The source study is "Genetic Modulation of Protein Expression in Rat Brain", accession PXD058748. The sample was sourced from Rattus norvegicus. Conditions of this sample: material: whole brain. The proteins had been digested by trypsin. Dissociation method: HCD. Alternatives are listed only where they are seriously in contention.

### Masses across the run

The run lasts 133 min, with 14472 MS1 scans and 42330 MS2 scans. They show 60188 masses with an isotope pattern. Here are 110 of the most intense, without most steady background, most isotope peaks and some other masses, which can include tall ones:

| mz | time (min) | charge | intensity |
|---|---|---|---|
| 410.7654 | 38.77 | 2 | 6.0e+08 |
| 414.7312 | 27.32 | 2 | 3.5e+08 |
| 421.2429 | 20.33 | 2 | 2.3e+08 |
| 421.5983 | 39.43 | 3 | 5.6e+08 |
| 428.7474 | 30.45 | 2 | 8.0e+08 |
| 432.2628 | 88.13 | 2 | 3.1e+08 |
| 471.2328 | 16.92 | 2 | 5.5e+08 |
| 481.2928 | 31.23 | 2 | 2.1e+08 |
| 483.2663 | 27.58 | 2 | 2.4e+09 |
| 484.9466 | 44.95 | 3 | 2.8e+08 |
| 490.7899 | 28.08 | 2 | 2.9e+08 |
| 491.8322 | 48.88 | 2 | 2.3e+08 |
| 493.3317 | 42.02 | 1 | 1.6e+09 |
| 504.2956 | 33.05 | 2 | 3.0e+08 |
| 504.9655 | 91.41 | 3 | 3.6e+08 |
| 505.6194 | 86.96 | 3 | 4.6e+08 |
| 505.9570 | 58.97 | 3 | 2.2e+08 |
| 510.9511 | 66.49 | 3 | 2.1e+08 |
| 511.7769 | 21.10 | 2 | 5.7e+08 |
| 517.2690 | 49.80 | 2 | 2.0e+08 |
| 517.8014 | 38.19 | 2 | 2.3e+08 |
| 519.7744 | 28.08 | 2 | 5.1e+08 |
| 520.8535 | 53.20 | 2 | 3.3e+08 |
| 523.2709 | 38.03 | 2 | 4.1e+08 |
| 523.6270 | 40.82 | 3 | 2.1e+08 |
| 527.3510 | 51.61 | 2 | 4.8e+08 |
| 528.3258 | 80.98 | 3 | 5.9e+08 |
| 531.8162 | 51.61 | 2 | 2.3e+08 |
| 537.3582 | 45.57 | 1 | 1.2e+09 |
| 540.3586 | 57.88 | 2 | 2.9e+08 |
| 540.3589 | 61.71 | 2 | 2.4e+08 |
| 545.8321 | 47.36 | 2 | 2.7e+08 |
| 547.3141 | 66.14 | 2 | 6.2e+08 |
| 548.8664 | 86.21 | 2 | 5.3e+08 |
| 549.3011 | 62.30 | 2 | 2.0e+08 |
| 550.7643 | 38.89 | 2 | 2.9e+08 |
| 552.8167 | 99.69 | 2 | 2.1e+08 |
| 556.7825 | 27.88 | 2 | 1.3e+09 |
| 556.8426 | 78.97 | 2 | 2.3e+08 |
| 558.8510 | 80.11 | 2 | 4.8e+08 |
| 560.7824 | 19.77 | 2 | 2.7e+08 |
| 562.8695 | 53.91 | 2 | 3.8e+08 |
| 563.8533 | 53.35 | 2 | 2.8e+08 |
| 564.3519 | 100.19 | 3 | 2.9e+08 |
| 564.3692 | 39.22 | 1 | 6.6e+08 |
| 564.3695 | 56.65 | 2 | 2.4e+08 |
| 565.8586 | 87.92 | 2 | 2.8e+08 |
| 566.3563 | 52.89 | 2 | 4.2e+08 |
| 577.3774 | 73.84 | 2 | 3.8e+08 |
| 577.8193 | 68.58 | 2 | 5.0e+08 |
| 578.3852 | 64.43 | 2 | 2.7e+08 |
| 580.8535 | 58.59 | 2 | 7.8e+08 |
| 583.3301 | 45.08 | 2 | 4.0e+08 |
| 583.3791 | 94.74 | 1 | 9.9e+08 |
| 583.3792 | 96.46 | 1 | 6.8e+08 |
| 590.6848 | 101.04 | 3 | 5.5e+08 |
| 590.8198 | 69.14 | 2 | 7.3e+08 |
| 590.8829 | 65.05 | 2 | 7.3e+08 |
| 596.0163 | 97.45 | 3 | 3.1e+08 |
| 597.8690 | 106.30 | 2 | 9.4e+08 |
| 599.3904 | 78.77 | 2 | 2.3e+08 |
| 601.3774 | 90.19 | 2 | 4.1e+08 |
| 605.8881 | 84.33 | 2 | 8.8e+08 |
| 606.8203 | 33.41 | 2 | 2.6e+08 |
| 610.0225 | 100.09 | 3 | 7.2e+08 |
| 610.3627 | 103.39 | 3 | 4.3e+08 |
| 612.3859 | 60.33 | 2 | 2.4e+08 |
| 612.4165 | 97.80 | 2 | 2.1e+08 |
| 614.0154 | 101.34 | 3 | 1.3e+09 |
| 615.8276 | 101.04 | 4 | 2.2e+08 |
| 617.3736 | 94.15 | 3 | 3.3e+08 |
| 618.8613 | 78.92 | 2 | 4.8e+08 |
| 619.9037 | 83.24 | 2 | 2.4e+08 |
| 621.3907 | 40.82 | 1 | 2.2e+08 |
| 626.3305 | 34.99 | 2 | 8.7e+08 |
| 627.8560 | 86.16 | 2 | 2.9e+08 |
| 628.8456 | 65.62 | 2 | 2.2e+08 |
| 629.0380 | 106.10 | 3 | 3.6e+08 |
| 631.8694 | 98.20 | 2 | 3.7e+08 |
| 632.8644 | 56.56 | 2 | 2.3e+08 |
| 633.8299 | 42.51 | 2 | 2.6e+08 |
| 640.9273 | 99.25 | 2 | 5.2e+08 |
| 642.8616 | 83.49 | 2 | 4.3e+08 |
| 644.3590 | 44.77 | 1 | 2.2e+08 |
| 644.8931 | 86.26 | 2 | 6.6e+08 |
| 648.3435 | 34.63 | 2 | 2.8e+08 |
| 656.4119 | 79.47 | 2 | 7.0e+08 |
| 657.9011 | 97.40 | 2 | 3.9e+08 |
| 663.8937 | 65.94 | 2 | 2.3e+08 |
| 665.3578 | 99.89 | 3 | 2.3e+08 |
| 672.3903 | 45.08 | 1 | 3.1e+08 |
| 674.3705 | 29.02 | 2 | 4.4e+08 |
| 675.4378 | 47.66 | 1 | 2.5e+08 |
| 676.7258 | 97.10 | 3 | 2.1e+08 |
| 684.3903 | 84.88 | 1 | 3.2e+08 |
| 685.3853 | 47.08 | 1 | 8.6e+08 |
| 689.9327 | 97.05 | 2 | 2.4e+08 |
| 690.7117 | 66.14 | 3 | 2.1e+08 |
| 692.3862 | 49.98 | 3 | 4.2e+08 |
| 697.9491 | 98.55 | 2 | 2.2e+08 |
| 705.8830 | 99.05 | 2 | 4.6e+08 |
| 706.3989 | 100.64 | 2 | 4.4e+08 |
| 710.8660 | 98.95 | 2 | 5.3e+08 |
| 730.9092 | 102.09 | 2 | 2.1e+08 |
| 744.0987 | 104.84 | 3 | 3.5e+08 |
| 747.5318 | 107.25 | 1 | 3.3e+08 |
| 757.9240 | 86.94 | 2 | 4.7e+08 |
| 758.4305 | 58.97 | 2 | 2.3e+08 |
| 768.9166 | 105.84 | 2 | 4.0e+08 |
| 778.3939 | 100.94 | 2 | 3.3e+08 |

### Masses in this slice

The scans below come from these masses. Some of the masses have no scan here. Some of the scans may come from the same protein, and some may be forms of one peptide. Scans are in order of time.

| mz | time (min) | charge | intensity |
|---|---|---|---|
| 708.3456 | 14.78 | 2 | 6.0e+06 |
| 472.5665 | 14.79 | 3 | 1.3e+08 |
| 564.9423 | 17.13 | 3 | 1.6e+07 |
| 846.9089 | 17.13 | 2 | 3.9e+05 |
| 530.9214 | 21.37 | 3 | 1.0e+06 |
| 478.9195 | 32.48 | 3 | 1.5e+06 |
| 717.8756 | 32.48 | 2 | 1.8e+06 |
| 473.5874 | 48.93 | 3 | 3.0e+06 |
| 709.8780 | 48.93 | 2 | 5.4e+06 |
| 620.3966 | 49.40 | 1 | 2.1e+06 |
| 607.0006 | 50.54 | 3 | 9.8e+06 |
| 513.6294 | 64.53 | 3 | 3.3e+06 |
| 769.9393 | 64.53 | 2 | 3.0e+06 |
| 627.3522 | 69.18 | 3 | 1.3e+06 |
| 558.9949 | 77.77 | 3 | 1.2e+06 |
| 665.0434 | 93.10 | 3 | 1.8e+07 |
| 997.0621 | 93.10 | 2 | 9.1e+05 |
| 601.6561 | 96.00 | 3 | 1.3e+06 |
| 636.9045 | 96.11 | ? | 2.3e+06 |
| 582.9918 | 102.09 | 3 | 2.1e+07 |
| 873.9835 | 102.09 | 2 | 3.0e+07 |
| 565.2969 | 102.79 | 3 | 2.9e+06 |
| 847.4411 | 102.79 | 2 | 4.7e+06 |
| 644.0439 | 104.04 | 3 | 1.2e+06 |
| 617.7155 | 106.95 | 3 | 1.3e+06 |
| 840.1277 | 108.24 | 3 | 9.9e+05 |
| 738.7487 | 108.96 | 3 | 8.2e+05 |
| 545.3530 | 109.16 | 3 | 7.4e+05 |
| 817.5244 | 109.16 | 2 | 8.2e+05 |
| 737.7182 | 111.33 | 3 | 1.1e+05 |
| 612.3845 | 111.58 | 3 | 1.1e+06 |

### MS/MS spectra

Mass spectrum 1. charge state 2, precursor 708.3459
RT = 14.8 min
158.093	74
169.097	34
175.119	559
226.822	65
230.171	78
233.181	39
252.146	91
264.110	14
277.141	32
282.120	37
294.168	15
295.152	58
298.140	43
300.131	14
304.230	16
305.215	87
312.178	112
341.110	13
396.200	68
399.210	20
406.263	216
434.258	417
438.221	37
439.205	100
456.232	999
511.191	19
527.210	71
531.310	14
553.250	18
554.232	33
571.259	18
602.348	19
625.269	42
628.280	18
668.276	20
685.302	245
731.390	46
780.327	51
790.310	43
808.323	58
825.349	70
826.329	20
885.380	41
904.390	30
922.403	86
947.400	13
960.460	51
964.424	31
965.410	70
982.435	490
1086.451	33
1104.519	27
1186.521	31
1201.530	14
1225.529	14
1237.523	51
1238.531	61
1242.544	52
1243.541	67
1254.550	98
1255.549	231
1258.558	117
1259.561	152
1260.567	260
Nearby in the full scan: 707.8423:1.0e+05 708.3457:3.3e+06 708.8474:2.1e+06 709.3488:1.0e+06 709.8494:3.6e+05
Ranking:
  (tmtpro)-EPAEGGDGSHR: 99%
Protein: Vesicle amine transport 1-like (Vat1l, M0R3N4)
Fragment annotation: 158.09 y1-NH3, 169.10 int. PA, 175.12 y1, 264.11 int. GSH-H2O, 282.12 int. GSH, 294.17 y2-H2O, 295.15 y2-NH3, 298.14 int. PAE, 305.22 cleaved tag, 312.18 y2, 399.21 y3, 406.26 a1, 434.26 b1, 438.22 y4-H2O, 439.21 y4-NH3, 456.23 y4, 527.21 int. PAEGGD, 531.31 b2, 553.25 y5-H2O, 554.23 y5-NH3, 571.26 y5, 602.35 b3, 628.28 y6, 668.28 y7-NH3, 685.30 y7, 731.39 b4, 885.38 y9, 960.46 b7, 964.42 y10-H2O, 965.41 y10-NH3, 982.44 y10, 1104.52 b9

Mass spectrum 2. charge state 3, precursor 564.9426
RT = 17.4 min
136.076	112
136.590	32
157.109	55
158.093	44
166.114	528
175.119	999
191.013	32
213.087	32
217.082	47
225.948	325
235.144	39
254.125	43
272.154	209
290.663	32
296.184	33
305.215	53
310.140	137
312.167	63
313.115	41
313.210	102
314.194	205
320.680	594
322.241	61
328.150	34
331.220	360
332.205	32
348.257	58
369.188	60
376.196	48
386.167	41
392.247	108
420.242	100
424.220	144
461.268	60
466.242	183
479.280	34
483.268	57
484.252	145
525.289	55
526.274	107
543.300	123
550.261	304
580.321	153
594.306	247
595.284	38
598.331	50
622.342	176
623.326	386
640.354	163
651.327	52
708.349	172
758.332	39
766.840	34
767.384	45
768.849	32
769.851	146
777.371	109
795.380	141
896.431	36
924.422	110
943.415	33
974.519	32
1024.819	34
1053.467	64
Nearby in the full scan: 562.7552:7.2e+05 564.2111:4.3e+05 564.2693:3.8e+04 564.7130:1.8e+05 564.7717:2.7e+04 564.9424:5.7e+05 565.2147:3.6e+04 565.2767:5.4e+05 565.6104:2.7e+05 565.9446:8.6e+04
Ranking:
  (tmtpro)-SSDGGSEEPPDRR: 99%
Protein: Protein TANC2 (Tanc2, F1LTE0)
Fragment annotation: 157.11 y1-H2O, 158.09 y1-NH3, 166.11 y2++, 175.12 y1, 213.09 int. PD, 217.08 int. SE, 272.15 y4++, 305.22 cleaved tag, 310.14 int. PPD, 312.17 y5-NH3++, 313.21 y2-H2O, 314.19 y2-NH3, 320.68 y5++, 331.22 y2, 369.19 int. PDR, 376.20 y6-H2O++, 392.25 b1, 461.27 b2-H2O, 466.24 int. PPDR, 479.28 b2, 525.29 y4-H2O, 526.27 y4-NH3, 543.30 y4, 550.26 y10++, 594.31 b3, 622.34 y5-H2O, 623.33 y5-NH3, 640.35 y5, 651.33 b4, 708.35 b5, 767.38 a6, 777.37 b6-H2O, 795.38 b6, 896.43 a7, 924.42 b7, 1053.47 b8

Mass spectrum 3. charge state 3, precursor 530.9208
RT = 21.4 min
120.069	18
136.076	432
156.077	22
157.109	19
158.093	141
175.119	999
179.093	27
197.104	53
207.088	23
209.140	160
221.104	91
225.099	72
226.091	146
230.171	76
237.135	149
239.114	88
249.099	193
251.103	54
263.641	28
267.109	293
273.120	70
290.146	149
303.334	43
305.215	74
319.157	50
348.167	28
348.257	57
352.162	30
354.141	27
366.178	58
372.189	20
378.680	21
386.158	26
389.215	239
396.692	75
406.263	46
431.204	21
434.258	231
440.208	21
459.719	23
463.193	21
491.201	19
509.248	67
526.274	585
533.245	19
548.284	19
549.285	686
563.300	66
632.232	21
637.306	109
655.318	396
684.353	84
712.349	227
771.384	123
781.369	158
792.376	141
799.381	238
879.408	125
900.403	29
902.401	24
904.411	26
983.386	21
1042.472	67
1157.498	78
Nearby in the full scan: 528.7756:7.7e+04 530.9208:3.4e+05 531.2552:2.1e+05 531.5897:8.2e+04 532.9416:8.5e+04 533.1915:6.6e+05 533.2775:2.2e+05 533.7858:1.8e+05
Ranking:
  (tmtpro)-EDYSHEHVDR: 99%
Protein: Voltage-dependent L-type calcium channel subunit beta-2 (Cacnb2, Q8VGC3)
Fragment annotation: 136.08 immonium Y, 157.11 y1-H2O, 158.09 y1-NH3, 175.12 y1, 197.10 int. SH-CO, 207.09 int. SH-H2O, 209.14 int. HV-CO, 225.10 int. SH, 237.14 int. HV, 239.11 int. HE-CO, 249.10 int. HE-H2O, 251.10 int. YS, 263.64 y4++, 267.11 int. HE, 273.12 y2-NH3, 290.15 y2, 305.22 cleaved tag, 319.16 y5-H2O++, 348.17 int. EHV-H2O, 352.16 int. HVD, 354.14 int. SHE, 366.18 int. EHV, 372.19 y3-NH3, 389.22 y3, 396.69 y6++, 406.26 a1, 431.20 y7-H2O++, 434.26 b1, 440.21 y7++, 459.72 b5-H2O++, 491.20 int. SHEH, 509.25 y4-NH3, 526.27 y4, 533.25 b6++, 549.29 b2, 637.31 y5-H2O, 655.32 y5, 684.35 a3, 712.35 b3, 771.38 a4, 781.37 b4-H2O, 792.38 y6, 799.38 b4, 879.41 y7, 1042.47 y8, 1157.50 y9

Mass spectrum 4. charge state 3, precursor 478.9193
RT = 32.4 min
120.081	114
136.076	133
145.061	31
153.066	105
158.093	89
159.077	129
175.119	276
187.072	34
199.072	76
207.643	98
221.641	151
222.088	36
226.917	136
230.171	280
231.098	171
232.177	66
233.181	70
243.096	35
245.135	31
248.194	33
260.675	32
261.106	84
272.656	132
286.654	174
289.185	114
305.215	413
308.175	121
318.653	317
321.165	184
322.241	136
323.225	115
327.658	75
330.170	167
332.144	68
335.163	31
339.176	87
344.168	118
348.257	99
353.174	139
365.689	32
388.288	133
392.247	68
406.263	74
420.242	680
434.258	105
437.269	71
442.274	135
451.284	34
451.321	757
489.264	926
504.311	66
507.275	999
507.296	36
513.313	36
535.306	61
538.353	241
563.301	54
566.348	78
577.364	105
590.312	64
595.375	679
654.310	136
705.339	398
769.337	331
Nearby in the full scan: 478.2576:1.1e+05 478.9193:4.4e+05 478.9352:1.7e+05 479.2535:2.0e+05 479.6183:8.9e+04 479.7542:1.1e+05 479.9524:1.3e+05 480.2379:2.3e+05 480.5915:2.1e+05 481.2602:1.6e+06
Ranking:
  (tmtpro)-DSM(ox)DAGSK(tmtpro): 99%
Protein: Protein FAM136A (Fam136a, B0BN94)
Fragment annotation: 145.06 int. GS, 159.08 int. DA-CO, 187.07 int. DA, 260.68 y2-H2O++, 289.19 y3-H2O++, 305.22 cleaved tag, 339.18 y7+++, 392.25 a1, 420.24 b1, 451.32 y1, 489.26 b2-H2O, 507.28 b2, 538.35 y2, 577.36 y3-H2O, 590.31 b3-CH4SO, 595.38 y3, 654.31 b3, 705.34 b4-CH4SO, 769.34 b4

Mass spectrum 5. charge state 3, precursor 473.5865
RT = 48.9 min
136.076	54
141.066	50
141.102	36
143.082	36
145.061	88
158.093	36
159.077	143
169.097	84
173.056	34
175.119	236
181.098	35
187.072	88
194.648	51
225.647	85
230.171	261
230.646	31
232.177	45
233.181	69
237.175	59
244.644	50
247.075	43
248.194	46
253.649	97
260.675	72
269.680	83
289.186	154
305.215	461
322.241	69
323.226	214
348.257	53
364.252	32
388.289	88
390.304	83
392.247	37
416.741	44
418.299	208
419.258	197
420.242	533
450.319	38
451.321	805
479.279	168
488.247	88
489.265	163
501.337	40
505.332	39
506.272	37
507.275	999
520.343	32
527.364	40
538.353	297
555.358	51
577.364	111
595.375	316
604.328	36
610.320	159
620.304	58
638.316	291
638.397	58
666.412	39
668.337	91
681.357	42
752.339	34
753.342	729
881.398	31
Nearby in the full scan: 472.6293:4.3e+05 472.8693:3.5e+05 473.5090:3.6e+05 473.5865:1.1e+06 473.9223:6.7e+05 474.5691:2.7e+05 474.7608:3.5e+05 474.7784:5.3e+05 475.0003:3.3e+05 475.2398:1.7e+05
Against scan 4, the neutral mass is about 16.00 Da lighter. Shared peaks include that scan's b1, b2, y1, y2 and y3. Shifted by that mass: scan 4's b3 to 638.32, b4 to 753.34.
Ranking:
  (tmtpro)-DSMDAGSK(tmtpro): 99%
Protein: Protein FAM136A (Fam136a, B0BN94)
Fragment annotation: 145.06 int. GS, 159.08 int. DA-CO, 187.07 int. DA, 247.08 int. MD, 260.68 y2-H2O++, 269.68 y2++, 289.19 y3-H2O++, 305.22 cleaved tag, 392.25 a1, 420.24 b1, 451.32 y1, 479.28 a2, 489.27 b2-H2O, 507.28 b2, 520.34 y2-H2O, 538.35 y2, 577.36 y3-H2O, 595.38 y3, 610.32 a3, 620.30 b3-H2O, 638.32 b3, 666.41 y4, 753.34 b4, 881.40 b6

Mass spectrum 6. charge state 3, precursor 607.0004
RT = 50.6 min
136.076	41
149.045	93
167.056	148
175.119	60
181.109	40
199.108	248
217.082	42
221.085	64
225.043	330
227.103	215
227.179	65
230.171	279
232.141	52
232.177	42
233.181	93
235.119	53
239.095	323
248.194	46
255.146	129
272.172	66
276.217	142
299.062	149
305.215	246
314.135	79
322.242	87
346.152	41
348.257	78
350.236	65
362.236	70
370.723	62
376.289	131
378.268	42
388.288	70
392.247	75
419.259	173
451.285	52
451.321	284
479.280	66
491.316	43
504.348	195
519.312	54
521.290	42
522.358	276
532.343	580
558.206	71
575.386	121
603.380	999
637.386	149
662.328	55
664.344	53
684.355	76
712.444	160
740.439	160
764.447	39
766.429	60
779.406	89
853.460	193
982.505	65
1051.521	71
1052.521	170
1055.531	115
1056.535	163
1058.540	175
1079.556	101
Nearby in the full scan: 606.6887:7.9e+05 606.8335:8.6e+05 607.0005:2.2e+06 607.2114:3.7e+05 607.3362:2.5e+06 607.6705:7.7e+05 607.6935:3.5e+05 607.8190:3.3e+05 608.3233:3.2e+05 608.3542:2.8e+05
Ranking:
  (tmtpro)-GGLAHPESEDAK(tmtpro): 99%
Protein: MIA SH3 domain ER export factor 3 (Mia3, A0ABK0LMS4)
Fragment annotation: 305.22 cleaved tag, 314.14 int. PES, 362.24 b1, 370.72 b5++, 419.26 b2, 451.32 y1, 504.35 a3, 522.36 y2, 532.34 b3, 558.21 int. PESED, 575.39 a4, 603.38 b4, 637.39 y3, 712.44 a5, 740.44 b5, 766.43 y4, 853.46 y5, 982.51 y6, 1079.56 y7

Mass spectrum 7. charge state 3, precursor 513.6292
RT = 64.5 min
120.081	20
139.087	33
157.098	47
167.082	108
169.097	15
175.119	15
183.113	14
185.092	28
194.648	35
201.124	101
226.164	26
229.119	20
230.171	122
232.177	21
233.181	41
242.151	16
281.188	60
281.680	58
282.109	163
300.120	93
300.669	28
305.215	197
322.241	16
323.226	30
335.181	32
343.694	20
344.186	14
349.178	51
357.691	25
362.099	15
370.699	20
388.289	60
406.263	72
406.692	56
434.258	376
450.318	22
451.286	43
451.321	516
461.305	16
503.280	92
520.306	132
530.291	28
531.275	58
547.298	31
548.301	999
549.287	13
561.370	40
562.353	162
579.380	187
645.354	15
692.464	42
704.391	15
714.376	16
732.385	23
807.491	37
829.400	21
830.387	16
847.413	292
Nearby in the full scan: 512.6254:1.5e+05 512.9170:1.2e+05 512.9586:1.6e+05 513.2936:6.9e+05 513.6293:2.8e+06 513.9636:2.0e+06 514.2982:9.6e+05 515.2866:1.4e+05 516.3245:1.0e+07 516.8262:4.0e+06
Ranking:
  (tmtpro)-ENPSDLQK(tmtpro): 99%
Protein: MIA SH3 domain ER export factor 3 (Mia3, A0ABK0LMS4)
Fragment annotation: 157.10 int. PS-CO, 167.08 int. PS-H2O, 185.09 int. PS, 201.12 int. DL-CO, 226.16 y1++, 229.12 int. DL, 242.15 int. LQ, 281.68 y2-NH3++, 282.11 int. PSD-H2O, 300.12 int. PSD, 305.22 cleaved tag, 406.26 a1, 434.26 b1, 451.32 y1, 520.31 a2, 530.29 b2-H2O, 531.28 b2-NH3, 548.30 b2, 561.37 y2-H2O, 562.35 y2-NH3, 579.38 y2, 645.35 b3, 692.46 y3, 704.39 a4, 714.38 b4-H2O, 732.39 b4, 807.49 y4, 829.40 b5-H2O, 830.39 b5-NH3, 847.41 b5

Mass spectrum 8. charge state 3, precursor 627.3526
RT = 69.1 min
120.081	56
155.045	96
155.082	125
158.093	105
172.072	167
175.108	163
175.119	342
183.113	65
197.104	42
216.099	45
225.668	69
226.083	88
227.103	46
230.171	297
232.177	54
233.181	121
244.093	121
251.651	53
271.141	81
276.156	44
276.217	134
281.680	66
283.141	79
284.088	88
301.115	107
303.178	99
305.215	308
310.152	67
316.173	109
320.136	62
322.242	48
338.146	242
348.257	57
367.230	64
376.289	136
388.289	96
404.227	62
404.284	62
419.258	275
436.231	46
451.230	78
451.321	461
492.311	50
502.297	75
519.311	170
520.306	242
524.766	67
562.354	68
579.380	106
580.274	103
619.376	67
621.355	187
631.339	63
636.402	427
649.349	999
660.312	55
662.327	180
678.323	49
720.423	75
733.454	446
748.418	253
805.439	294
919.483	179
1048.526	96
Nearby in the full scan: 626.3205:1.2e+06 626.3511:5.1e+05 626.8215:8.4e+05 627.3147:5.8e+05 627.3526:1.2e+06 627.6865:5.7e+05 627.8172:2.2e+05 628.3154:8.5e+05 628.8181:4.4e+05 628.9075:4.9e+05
Ranking:
  (tmtpro)-NTEVGNEVPGQK(tmtpro): 99%
Protein: protein-tyrosine-phosphatase (Ptprj, A0A0G2JXZ9)
Fragment annotation: 155.08 int. PG, 172.07 int. GN, 216.10 int. NE-CO, 226.08 int. NE-H2O, 244.09 int. NE, 271.14 int. VGN, 281.68 y2-NH3++, 283.14 int. PGQ, 301.12 int. GNE, 305.22 cleaved tag, 367.23 y4++, 419.26 b1, 451.32 y1, 492.31 a2, 502.30 b2-H2O, 520.31 b2, 562.35 y2-NH3, 579.38 y2, 619.38 y3-NH3, 621.36 precursor-H2O+++, 631.34 b3-H2O, 636.40 y3, 649.35 b3, 720.42 a4, 733.45 y4, 748.42 b4, 805.44 b5, 919.48 b6, 1048.53 b7

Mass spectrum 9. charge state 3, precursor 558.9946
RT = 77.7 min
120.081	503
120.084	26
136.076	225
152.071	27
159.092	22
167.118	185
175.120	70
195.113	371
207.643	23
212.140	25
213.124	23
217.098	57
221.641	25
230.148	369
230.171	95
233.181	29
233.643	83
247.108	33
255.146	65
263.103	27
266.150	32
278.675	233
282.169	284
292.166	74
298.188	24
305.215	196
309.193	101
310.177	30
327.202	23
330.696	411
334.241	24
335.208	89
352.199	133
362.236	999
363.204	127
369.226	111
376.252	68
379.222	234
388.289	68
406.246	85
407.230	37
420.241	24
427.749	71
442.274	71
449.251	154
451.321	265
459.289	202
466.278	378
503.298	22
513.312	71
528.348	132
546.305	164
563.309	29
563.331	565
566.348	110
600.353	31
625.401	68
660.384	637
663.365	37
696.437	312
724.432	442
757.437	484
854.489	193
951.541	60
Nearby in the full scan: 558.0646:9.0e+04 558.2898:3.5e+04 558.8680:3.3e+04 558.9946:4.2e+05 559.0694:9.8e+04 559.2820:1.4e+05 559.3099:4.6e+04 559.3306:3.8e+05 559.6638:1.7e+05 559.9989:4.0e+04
Ranking:
  (tmtpro)-GPPPAPPPPPPPPR: 99%
Protein: non-specific serine/threonine protein kinase (Lmtk3, F1LSB5)
Fragment annotation: 167.12 int. PP-CO, 175.12 y1, 195.11 int. PP, 233.64 y4++, 255.15 y2-NH3, 266.15 int. PPA, 282.17 y5++, 292.17 int. PPP, 305.22 cleaved tag, 330.70 y6++, 334.24 a1, 352.20 y3-NH3, 362.24 b1, 363.20 int. PPPA, 369.23 y3, 379.22 y7++, 427.75 y8++, 449.25 y4-NH3, 459.29 b2, 466.28 y4, 528.35 a3, 546.31 y5-NH3, 563.33 y5, 660.38 y6, 696.44 a5, 724.43 b5, 757.44 y7, 854.49 y8, 951.54 y9

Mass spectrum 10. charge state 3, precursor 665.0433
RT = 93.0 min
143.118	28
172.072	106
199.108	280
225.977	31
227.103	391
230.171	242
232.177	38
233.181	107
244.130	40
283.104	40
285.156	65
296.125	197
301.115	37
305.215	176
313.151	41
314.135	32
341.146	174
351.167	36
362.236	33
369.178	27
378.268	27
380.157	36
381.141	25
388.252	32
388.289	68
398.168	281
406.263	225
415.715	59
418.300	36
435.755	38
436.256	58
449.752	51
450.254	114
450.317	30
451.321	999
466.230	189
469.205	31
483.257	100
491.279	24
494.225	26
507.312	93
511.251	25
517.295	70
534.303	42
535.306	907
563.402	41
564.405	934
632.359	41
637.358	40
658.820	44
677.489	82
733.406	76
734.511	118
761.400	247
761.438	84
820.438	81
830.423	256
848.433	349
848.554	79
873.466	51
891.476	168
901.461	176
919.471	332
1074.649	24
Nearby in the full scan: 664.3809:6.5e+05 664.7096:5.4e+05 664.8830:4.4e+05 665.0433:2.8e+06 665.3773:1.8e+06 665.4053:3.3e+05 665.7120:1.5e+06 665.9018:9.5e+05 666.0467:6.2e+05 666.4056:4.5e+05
Ranking:
  (tmtpro)-TEPESAPENGILK(tmtpro): 99%
Protein: cAMP regulated phosphoprotein 21 (Arpp21, A0A0G2JVX9)
Fragment annotation: 172.07 int. NG, 199.11 int. EP-CO, 227.10 int. EP, 283.10 int. ENG-H2O, 285.16 int. NGI, 296.13 int. PES-H2O, 301.12 int. ENG, 305.22 cleaved tag, 314.14 int. PES, 341.15 int. PEN, 378.27 a1, 398.17 int. PENG, 406.26 b1, 451.32 y1, 507.31 a2, 511.25 int. PENGI, 517.30 b2-H2O, 535.31 b2, 564.41 y2, 632.36 b3, 677.49 y3, 733.41 a4, 734.51 y4, 761.40 b4, 820.44 a5, 830.42 b5-H2O, 848.43 b5, 848.55 y5, 891.48 a6, 901.46 b6-H2O, 919.47 b6, 1074.65 y7

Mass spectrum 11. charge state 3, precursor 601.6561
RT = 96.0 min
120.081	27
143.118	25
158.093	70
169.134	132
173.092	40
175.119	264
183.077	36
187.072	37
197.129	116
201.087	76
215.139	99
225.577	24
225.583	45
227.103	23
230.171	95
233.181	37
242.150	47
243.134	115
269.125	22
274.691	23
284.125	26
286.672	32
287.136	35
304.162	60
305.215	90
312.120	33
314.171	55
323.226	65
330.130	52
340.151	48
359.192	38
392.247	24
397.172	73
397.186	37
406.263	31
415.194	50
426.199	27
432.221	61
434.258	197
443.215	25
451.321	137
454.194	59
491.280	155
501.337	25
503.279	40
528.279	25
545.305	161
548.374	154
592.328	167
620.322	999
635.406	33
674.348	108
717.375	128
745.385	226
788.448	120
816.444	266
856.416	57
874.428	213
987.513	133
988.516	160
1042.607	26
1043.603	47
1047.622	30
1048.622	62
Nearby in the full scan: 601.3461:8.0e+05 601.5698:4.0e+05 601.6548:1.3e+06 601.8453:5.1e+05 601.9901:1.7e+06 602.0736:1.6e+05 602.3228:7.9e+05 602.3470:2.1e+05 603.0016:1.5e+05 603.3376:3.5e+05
Ranking:
  (tmtpro)-EGEPVIEAELQER: 99%
Protein: FYVE, RhoGEF and PH domain-containing protein 4 (Fgd4, O88387)
Fragment annotation: 158.09 y1-NH3, 169.13 int. PV-CO, 173.09 int. EA-CO, 175.12 y1, 183.08 int. EA-H2O, 187.07 int. GE, 197.13 int. PV, 201.09 int. EA, 215.14 int. IE-CO, 227.10 int. EP, 242.15 int. LQ, 243.13 int. IE, 284.13 int. GEP, 287.14 y2-NH3, 304.16 y2, 305.22 cleaved tag, 312.12 int. EAE-H2O, 314.17 int. IEA, 330.13 int. EAE, 406.26 a1, 415.19 y3-NH3, 432.22 y3, 434.26 b1, 443.22 int. IEAE, 491.28 b2, 528.28 y4-NH3, 545.31 y4, 620.32 b3, 674.35 y5, 717.38 b4, 745.39 y6, 788.45 a5, 816.44 b5, 856.42 y7-H2O, 874.43 y7, 987.51 y8, 988.52 y8 M+1

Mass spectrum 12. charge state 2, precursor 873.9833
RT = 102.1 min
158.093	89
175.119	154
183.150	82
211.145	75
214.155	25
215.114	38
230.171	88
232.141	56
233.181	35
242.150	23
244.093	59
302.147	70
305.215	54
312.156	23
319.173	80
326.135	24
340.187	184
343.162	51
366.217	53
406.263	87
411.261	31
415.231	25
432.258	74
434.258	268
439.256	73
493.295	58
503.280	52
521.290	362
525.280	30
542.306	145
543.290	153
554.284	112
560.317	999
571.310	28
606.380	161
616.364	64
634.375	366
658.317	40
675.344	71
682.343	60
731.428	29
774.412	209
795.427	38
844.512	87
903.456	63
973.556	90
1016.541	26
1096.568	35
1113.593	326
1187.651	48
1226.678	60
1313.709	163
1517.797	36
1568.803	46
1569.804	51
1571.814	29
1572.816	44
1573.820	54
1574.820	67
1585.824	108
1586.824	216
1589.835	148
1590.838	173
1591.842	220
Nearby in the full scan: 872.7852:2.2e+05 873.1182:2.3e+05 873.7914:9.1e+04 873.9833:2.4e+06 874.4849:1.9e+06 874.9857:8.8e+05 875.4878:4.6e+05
Ranking:
  (tmtpro)-ESLPIEVDQLSGR: 99%
Protein: Oxidation resistance protein 1 (Oxr1, A0A0G2K7Y2)
Fragment annotation: 158.09 y1-NH3, 175.12 y1, 183.15 int. LP-CO, 211.15 int. LP, 214.16 int. QL-CO, 215.11 y2-NH3, 232.14 y2, 242.15 int. QL, 244.09 int. DQ, 302.15 y3-NH3, 305.22 cleaved tag, 319.17 y3, 340.19 int. PIE, 343.16 int. VDQ, 406.26 a1, 411.26 int. SLPI, 415.23 y4-NH3, 432.26 y4, 434.26 b1, 439.26 int. PIEV, 493.30 a2, 503.28 b2-H2O, 521.29 b2, 542.31 y5-H2O, 543.29 y5-NH3, 554.28 int. PIEVD, 560.32 y5, 606.38 a3, 616.36 b3-H2O, 634.38 b3, 658.32 y6-NH3, 675.34 y6, 682.34 int. PIEVDQ, 731.43 b4, 774.41 y7, 844.51 b5, 903.46 y8, 973.56 b6, 1016.54 y9, 1096.57 y10-NH3, 1113.59 y10, 1187.65 b8, 1226.68 y11, 1313.71 y12

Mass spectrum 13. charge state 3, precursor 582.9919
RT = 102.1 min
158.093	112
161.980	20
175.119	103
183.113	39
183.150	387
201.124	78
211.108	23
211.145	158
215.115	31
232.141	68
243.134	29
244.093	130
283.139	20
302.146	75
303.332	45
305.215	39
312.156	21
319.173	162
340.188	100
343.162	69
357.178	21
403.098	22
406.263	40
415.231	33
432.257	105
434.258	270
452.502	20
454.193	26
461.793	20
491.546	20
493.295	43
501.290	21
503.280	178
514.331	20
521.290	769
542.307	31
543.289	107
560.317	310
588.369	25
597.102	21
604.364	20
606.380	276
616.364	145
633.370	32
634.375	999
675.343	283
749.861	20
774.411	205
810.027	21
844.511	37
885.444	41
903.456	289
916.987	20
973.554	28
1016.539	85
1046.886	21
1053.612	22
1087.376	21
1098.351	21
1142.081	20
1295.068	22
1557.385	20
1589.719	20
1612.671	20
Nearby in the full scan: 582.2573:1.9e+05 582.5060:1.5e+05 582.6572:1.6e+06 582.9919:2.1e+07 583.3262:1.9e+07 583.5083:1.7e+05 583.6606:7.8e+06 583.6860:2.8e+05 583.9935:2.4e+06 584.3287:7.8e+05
The same neutral mass as scan 12, in a different charge state and at about the same time. Shared peaks include scan 12's y2, y3, y4, y5, y6, y7, y8 and y9.
Ranking:
  (tmtpro)-ESLPIEVDQLSGR: 99%
Protein: Oxidation resistance protein 1 (Oxr1, A0A0G2K7Y2)
Fragment annotation: 158.09 y1-NH3, 175.12 y1, 183.11 int. SL-H2O, 183.15 int. LP-CO, 201.12 int. SL, 211.15 int. LP, 215.12 y2-NH3, 232.14 y2, 243.13 int. IE, 244.09 int. DQ, 302.15 y3-NH3, 305.22 cleaved tag, 319.17 y3, 340.19 int. PIE, 343.16 int. VDQ, 357.18 int. DQL, 406.26 a1, 415.23 y4-NH3, 432.26 y4, 434.26 b1, 493.30 a2, 503.28 b2-H2O, 521.29 b2, 542.31 y5-H2O, 543.29 y5-NH3, 560.32 y5, 606.38 a3, 616.36 b3-H2O, 634.38 b3, 675.34 y6, 774.41 y7, 844.51 b5, 885.44 y8-H2O, 903.46 y8, 973.55 b6, 1016.54 y9

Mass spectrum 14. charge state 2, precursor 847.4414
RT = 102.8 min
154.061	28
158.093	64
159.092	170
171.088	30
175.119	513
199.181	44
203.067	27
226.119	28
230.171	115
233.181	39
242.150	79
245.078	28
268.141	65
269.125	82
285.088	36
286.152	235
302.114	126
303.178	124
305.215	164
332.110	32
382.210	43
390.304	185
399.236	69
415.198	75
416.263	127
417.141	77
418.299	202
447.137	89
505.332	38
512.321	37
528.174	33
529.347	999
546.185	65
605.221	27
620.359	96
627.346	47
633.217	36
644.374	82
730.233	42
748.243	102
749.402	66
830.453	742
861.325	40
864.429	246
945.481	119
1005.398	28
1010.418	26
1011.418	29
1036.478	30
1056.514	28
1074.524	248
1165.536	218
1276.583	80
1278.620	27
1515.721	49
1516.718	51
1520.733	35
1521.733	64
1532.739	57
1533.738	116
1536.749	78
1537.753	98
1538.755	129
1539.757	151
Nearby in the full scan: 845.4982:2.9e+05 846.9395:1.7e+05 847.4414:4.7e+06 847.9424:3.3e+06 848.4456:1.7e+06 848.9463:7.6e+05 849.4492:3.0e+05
Ranking:
  (tmtpro)-ISDEDWDIIQR: 99%
Protein: Peroxisomal multifunctional enzyme type 2 (Hsd17b4, P97852)
Fragment annotation: 158.09 y1-NH3, 159.09 immonium W, 175.12 y1, 203.07 int. SD, 242.15 int. IQ, 245.08 int. DE, 286.15 y2-NH3, 302.11 int. DW, 303.18 y2, 305.22 cleaved tag, 332.11 int. SDE, 390.30 a1, 399.24 y3-NH3, 415.20 int. WDI, 416.26 y3, 417.14 int. DWD, 418.30 b1, 447.14 int. SDED, 505.33 b2, 512.32 y4-NH3, 529.35 y4, 546.19 int. DEDW, 620.36 b3, 627.35 y5-NH3, 644.37 y5, 749.40 b4, 830.45 y6, 864.43 b5, 945.48 y7, 1056.51 y8-H2O, 1074.52 y8, 1165.54 b7, 1276.58 y10, 1278.62 b8

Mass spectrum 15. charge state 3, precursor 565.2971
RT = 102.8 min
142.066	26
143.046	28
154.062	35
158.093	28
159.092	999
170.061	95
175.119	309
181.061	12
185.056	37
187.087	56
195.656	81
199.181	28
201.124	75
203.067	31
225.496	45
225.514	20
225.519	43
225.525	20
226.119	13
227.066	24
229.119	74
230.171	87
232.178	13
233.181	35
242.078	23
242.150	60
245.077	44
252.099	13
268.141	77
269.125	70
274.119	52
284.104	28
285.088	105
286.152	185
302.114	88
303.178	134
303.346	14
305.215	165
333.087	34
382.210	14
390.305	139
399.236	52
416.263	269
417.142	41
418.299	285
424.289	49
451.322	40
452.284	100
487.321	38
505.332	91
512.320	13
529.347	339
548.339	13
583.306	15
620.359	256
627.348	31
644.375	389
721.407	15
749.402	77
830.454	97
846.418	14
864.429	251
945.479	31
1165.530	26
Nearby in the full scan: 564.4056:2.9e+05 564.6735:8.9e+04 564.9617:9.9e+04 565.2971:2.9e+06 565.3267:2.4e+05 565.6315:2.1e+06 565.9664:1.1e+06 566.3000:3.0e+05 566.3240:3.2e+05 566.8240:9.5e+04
The same neutral mass as scan 14, in a different charge state and at about the same time. Recurring here: scan 14's b7, y1, y2, y3, y4, y5, y6 and y7.
Ranking:
  (tmtpro)-ISDEDWDIIQR: 99%
Protein: Peroxisomal multifunctional enzyme type 2 (Hsd17b4, P97852)
Fragment annotation: 158.09 y1-NH3, 159.09 immonium W, 175.12 y1, 185.06 int. SD-H2O, 201.12 int. DI-CO, 203.07 int. SD, 227.07 int. DE-H2O, 229.12 int. DI, 242.15 int. IQ, 245.08 int. DE, 274.12 int. DW-CO, 286.15 y2-NH3, 302.11 int. DW, 303.18 y2, 305.22 cleaved tag, 390.31 a1, 399.24 y3-NH3, 416.26 y3, 417.14 int. DWD, 418.30 b1, 487.32 b2-H2O, 505.33 b2, 512.32 y4-NH3, 529.35 y4, 620.36 b3, 627.35 y5-NH3, 644.38 y5, 721.41 a4, 749.40 b4, 830.45 y6, 846.42 b5-H2O, 864.43 b5, 945.48 y7, 1165.53 b7

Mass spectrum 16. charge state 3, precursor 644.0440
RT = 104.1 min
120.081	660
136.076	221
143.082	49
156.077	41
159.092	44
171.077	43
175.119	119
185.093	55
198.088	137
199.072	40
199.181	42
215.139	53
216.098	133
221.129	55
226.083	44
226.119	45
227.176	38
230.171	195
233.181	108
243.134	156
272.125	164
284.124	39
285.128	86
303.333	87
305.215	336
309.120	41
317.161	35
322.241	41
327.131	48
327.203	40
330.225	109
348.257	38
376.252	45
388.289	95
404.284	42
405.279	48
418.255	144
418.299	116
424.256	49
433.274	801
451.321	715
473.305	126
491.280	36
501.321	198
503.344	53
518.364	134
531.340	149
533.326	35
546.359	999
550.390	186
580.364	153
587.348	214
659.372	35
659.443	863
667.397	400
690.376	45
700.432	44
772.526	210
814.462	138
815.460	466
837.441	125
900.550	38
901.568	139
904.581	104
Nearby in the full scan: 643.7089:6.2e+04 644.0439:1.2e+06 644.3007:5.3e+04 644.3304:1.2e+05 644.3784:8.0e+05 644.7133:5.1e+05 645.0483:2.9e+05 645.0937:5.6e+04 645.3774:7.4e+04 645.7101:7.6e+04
Ranking:
  (tmtpro)-QILLENTFSEK(tmtpro): 99%
Protein: Sacsin (Sacs, D4A1D3)
Fragment annotation: 120.08 immonium F, 198.09 int. NT-H2O, 199.18 int. IL-CO, 215.14 int. LE-CO, 216.10 int. NT, 227.18 int. IL, 243.13 int. LE, 305.22 cleaved tag, 405.28 a1, 433.27 b1, 451.32 y1, 518.36 a2, 546.36 b2, 580.36 y2, 659.44 b3, 667.40 y3, 772.53 b4, 814.46 y4, 901.57 b5

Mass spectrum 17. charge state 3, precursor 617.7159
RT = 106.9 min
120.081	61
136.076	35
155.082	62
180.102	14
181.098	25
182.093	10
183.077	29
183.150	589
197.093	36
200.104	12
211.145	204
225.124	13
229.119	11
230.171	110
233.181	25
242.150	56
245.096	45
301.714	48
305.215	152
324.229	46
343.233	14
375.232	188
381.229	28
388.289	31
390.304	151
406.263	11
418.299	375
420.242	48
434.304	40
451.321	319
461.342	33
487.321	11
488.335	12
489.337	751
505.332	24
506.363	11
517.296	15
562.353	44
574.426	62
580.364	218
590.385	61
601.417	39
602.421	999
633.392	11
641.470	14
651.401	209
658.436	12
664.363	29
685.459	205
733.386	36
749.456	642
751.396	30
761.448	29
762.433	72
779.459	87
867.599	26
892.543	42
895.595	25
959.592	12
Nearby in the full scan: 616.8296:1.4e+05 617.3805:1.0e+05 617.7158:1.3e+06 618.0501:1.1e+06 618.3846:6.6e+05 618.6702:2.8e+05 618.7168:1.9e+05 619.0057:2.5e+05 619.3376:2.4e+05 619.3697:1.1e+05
Ranking:
  (tmtpro)-IALM(ox)PLLQAEK(tmtpro): 99%
Protein: NADH dehydrogenase [ubiquinone] 1 alpha subcomplex subunit 13 (Yjefn3, A0ABK0LD16)
Fragment annotation: 183.15 int. PL-CO, 200.10 int. QA, 211.15 int. PL, 242.15 int. LQ, 245.10 int. M(ox)P, 305.22 cleaved tag, 324.23 int. PLL, 381.23 y4-H2O++, 390.30 a1, 418.30 b1, 451.32 y1, 461.34 a2, 489.34 b2, 562.35 y2-H2O, 574.43 a3, 580.36 y2, 602.42 b3, 633.39 y3-H2O, 651.40 y3, 685.46 b4-CH4SO, 749.46 b4, 761.45 y4-H2O, 762.43 y4-NH3, 779.46 y4, 892.54 y5, 895.60 b6-CH4SO, 959.59 b6

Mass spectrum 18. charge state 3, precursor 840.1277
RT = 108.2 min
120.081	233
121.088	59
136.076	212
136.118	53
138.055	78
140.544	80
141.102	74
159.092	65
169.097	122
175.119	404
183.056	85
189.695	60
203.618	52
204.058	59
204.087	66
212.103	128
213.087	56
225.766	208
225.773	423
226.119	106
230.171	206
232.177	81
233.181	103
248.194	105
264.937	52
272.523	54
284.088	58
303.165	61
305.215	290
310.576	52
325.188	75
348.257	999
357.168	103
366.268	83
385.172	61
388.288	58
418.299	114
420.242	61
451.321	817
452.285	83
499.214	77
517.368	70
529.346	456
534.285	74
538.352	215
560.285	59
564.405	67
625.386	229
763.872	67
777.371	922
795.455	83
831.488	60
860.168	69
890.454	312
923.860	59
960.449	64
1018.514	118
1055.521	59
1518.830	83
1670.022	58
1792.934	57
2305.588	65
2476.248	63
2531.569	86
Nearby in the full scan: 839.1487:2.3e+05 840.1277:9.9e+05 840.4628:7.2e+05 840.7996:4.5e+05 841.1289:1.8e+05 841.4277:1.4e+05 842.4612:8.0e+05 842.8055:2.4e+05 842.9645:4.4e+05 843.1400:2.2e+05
Ranking:
  (tmtpro)-DNAGDIQTLSVFNTLSSK(tmtpro): 90%
Protein: Germinal-center associated nuclear protein (Mcm3ap, A6JKD0)
Fragment annotation: 120.08 immonium F, 305.22 cleaved tag, 420.24 b1, 451.32 y1, 534.29 b2, 538.35 y2, 625.39 y3, 777.37 b5, 890.45 b6, 1018.51 b7

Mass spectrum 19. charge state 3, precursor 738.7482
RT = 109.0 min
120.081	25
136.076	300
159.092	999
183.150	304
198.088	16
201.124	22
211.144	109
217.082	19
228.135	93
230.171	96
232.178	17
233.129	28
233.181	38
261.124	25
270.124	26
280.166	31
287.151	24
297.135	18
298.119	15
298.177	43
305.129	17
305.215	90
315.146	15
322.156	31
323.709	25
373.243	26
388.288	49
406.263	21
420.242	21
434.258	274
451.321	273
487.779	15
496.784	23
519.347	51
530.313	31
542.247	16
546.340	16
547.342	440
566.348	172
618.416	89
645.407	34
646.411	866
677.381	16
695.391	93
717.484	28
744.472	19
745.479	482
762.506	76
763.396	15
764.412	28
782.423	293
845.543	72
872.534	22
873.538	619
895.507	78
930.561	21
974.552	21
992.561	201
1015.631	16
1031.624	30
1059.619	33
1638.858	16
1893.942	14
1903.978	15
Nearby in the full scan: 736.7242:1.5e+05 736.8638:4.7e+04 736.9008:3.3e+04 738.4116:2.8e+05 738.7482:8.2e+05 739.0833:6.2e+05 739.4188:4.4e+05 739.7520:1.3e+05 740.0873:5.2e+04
Ranking:
  (tmtpro)-ELVVQWYPLSEDK(tmtpro): 99%
Protein: Sacsin (Sacs, D4A1D3)
Fragment annotation: 136.08 immonium Y, 159.09 immonium W, 183.15 int. PL-CO, 201.12 int. LS, 211.14 int. PL, 217.08 int. SE, 228.14 int. VQ, 233.13 int. YP-CO, 261.12 int. YP, 280.17 int. PLS-H2O, 287.15 int. QW-CO, 298.18 int. PLS, 305.22 cleaved tag, 315.15 int. QW, 406.26 a1, 434.26 b1, 451.32 y1, 487.78 y6-H2O++, 496.78 y6++, 519.35 a2, 542.25 int. PLSED, 547.34 b2, 566.35 y2, 618.42 a3, 646.41 b3, 677.38 y3-H2O, 695.39 y3, 717.48 a4, 745.48 b4, 764.41 y4-H2O, 782.42 y4, 845.54 a5, 873.54 b5, 895.51 y5, 974.55 y6-H2O, 992.56 y6, 1031.62 a6, 1059.62 b6

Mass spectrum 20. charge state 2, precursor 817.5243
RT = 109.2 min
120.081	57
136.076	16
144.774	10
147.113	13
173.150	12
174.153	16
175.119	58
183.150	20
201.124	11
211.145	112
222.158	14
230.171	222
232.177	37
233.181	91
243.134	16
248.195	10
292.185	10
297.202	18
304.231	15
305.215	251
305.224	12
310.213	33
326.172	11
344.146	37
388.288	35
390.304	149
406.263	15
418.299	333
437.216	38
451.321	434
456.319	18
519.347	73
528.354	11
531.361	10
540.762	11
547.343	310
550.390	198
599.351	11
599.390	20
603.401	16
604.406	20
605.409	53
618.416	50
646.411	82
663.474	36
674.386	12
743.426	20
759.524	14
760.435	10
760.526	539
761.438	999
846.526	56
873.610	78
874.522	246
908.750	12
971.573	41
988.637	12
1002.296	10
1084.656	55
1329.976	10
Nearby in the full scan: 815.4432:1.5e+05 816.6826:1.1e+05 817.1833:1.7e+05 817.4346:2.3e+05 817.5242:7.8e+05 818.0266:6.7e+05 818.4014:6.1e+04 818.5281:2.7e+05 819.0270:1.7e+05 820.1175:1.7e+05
Ranking:
  (tmtpro)-LEVDIPLVK(tmtpro): 99%
Protein: Eukaryotic translation initiation factor 4 gamma 2 (Eif4g2, A0ABZ3NNC4)
Fragment annotation: 183.15 int. IP-CO, 211.15 int. IP, 305.22 cleaved tag, 310.21 int. PLV, 326.17 int. DIP, 344.15 int. EVD, 390.30 a1, 418.30 b1, 451.32 y1, 519.35 a2, 547.34 b2, 550.39 y2, 618.42 a3, 646.41 b3, 663.47 y3, 743.43 b4-H2O, 760.53 y4, 761.44 b4, 846.53 a5, 873.61 y5, 874.52 b5, 971.57 b6, 988.64 y6, 1084.66 b7

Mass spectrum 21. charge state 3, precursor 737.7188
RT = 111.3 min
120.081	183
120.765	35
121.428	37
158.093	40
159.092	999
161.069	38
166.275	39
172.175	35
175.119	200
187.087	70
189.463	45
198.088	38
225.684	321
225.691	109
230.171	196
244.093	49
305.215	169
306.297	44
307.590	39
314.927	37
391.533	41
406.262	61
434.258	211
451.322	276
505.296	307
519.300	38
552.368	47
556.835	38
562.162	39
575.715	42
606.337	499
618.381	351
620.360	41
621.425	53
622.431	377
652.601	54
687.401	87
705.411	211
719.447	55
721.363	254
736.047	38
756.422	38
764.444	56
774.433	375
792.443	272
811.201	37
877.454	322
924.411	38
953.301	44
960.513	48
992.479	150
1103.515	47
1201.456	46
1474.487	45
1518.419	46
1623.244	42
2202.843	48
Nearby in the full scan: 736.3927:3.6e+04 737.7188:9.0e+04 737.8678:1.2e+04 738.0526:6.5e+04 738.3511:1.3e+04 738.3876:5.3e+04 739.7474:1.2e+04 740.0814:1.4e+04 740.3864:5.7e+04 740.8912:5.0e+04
Ranking:
  (tmtpro)-EALSSWLQDGVDGFQVR: 99%
Protein: Amino acid transporter heavy chain SLC3A2 (Slc3a2, Q794F9)
Fragment annotation: 120.08 immonium F, 158.09 y1-NH3, 159.09 immonium W, 175.12 y1, 244.09 int. QD, 305.22 cleaved tag, 406.26 a1, 434.26 b1, 505.30 b2, 606.34 y5, 618.38 b3, 687.40 b4-H2O, 705.41 b4, 721.36 y6, 764.44 a5, 774.43 b5-H2O, 792.44 b5, 877.45 y8, 960.51 b6-H2O, 992.48 y9, 1103.52 y10-NH3

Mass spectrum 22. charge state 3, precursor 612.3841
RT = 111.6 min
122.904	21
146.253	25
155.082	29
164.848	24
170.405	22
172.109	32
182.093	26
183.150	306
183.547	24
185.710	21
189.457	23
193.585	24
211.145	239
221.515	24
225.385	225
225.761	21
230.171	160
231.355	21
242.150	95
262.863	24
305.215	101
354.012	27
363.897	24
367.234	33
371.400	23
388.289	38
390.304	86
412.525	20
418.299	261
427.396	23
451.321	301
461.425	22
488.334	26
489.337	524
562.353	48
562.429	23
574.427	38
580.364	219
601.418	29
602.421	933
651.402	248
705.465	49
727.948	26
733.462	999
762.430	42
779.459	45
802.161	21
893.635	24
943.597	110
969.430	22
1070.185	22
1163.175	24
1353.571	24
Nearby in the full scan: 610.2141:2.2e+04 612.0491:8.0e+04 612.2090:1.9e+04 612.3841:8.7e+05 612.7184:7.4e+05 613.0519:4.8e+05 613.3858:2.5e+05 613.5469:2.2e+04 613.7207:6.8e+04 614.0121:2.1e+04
Relative to scan 17, this peptide measures about 16.00 Da lighter. Recurring here: scan 17's b1, b2, b3, y1, y2, y3 and y4. Shifted by that mass: scan 17's b4 to 733.46, b6 to 943.60.
Ranking:
  (tmtpro)-IALMPLLQAEK(tmtpro): 99%
Protein: NADH dehydrogenase [ubiquinone] 1 alpha subcomplex subunit 13 (Yjefn3, A0ABK0LD16)
Fragment annotation: 183.15 int. PL-CO, 211.15 int. PL, 242.15 int. LQ, 305.22 cleaved tag, 390.30 a1, 418.30 b1, 451.32 y1, 489.34 b2, 562.35 y2-H2O, 574.43 a3, 580.36 y2, 602.42 b3, 651.40 y3, 705.47 a4, 733.46 b4, 762.43 y4-NH3, 779.46 y4, 943.60 b6

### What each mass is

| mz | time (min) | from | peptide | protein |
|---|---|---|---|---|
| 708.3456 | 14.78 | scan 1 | (tmtpro)-EPAEGGDGSHR | Vat1l |
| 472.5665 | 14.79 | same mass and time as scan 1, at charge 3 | (tmtpro)-EPAEGGDGSHR | Vat1l |
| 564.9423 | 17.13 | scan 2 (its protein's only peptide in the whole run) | (tmtpro)-SSDGGSEEPPDRR | Tanc2 (rests on one peptide) |
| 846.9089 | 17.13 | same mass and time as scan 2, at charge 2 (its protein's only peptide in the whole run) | (tmtpro)-SSDGGSEEPPDRR | Tanc2 (rests on one peptide) |
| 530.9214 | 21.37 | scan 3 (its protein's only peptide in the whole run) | (tmtpro)-EDYSHEHVDR | Cacnb2 (rests on one peptide) |
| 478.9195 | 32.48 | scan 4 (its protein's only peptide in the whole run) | (tmtpro)-DSM(ox)DAGSK(tmtpro) | Fam136a (rests on one peptide) |
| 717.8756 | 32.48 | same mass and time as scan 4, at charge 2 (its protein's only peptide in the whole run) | (tmtpro)-DSM(ox)DAGSK(tmtpro) | Fam136a (rests on one peptide) |
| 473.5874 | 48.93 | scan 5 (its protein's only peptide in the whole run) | (tmtpro)-DSMDAGSK(tmtpro) | Fam136a (rests on one peptide) |
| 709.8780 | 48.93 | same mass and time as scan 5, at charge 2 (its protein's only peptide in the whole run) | (tmtpro)-DSMDAGSK(tmtpro) | Fam136a (rests on one peptide) |
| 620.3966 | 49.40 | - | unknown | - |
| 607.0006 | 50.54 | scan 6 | (tmtpro)-GGLAHPESEDAK(tmtpro) | Mia3 |
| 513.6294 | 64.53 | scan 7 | (tmtpro)-ENPSDLQK(tmtpro) | Mia3 |
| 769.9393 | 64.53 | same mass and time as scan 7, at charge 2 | (tmtpro)-ENPSDLQK(tmtpro) | Mia3 |
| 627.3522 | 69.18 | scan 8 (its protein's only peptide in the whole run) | (tmtpro)-NTEVGNEVPGQK(tmtpro) | Ptprj (rests on one peptide) |
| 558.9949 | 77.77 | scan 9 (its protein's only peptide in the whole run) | (tmtpro)-GPPPAPPPPPPPPR | Lmtk3 (rests on one peptide) |
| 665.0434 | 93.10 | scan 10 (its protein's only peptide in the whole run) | (tmtpro)-TEPESAPENGILK(tmtpro) | Arpp21 (rests on one peptide) |
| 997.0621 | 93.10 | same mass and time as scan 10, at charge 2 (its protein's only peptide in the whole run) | (tmtpro)-TEPESAPENGILK(tmtpro) | Arpp21 (rests on one peptide) |
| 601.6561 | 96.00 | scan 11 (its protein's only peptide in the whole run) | (tmtpro)-EGEPVIEAELQER | Fgd4 (rests on one peptide) |
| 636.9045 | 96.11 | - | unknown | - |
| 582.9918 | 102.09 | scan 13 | (tmtpro)-ESLPIEVDQLSGR | Oxr1 |
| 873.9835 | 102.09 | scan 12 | (tmtpro)-ESLPIEVDQLSGR | Oxr1 |
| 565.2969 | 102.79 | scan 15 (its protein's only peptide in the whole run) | (tmtpro)-ISDEDWDIIQR | Hsd17b4 (rests on one peptide) |
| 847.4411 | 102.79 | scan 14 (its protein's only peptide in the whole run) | (tmtpro)-ISDEDWDIIQR | Hsd17b4 (rests on one peptide) |
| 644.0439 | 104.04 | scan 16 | (tmtpro)-QILLENTFSEK(tmtpro) | Sacs |
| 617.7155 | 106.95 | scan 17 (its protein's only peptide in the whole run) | (tmtpro)-IALM(ox)PLLQAEK(tmtpro) | Yjefn3 (rests on one peptide) |
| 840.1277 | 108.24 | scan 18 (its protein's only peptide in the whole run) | (tmtpro)-DNAGDIQTLSVFNTLSSK(tmtpro) | Mcm3ap (rests on one peptide) |
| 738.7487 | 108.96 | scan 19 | (tmtpro)-ELVVQWYPLSEDK(tmtpro) | Sacs |
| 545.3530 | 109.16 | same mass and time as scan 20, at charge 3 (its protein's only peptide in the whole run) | (tmtpro)-LEVDIPLVK(tmtpro) | Eif4g2 (rests on one peptide) |
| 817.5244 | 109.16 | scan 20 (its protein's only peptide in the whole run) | (tmtpro)-LEVDIPLVK(tmtpro) | Eif4g2 (rests on one peptide) |
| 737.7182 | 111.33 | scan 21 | (tmtpro)-EALSSWLQDGVDGFQVR | Slc3a2 |
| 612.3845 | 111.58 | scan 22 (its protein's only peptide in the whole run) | (tmtpro)-IALMPLLQAEK(tmtpro) | Yjefn3 (rests on one peptide) |

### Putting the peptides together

- Scans 6 and 7: 2 peptides of MIA SH3 domain ER export factor 3 (Mia3, A0ABK0LMS4). These scans cover residues 467-478 and 835-842 of its 1968 residues.
- Scans 16 and 19: 2 peptides of Sacsin (Sacs, D4A1D3). These scans cover residues 769-781 and 2054-2064 of its 4590 residues.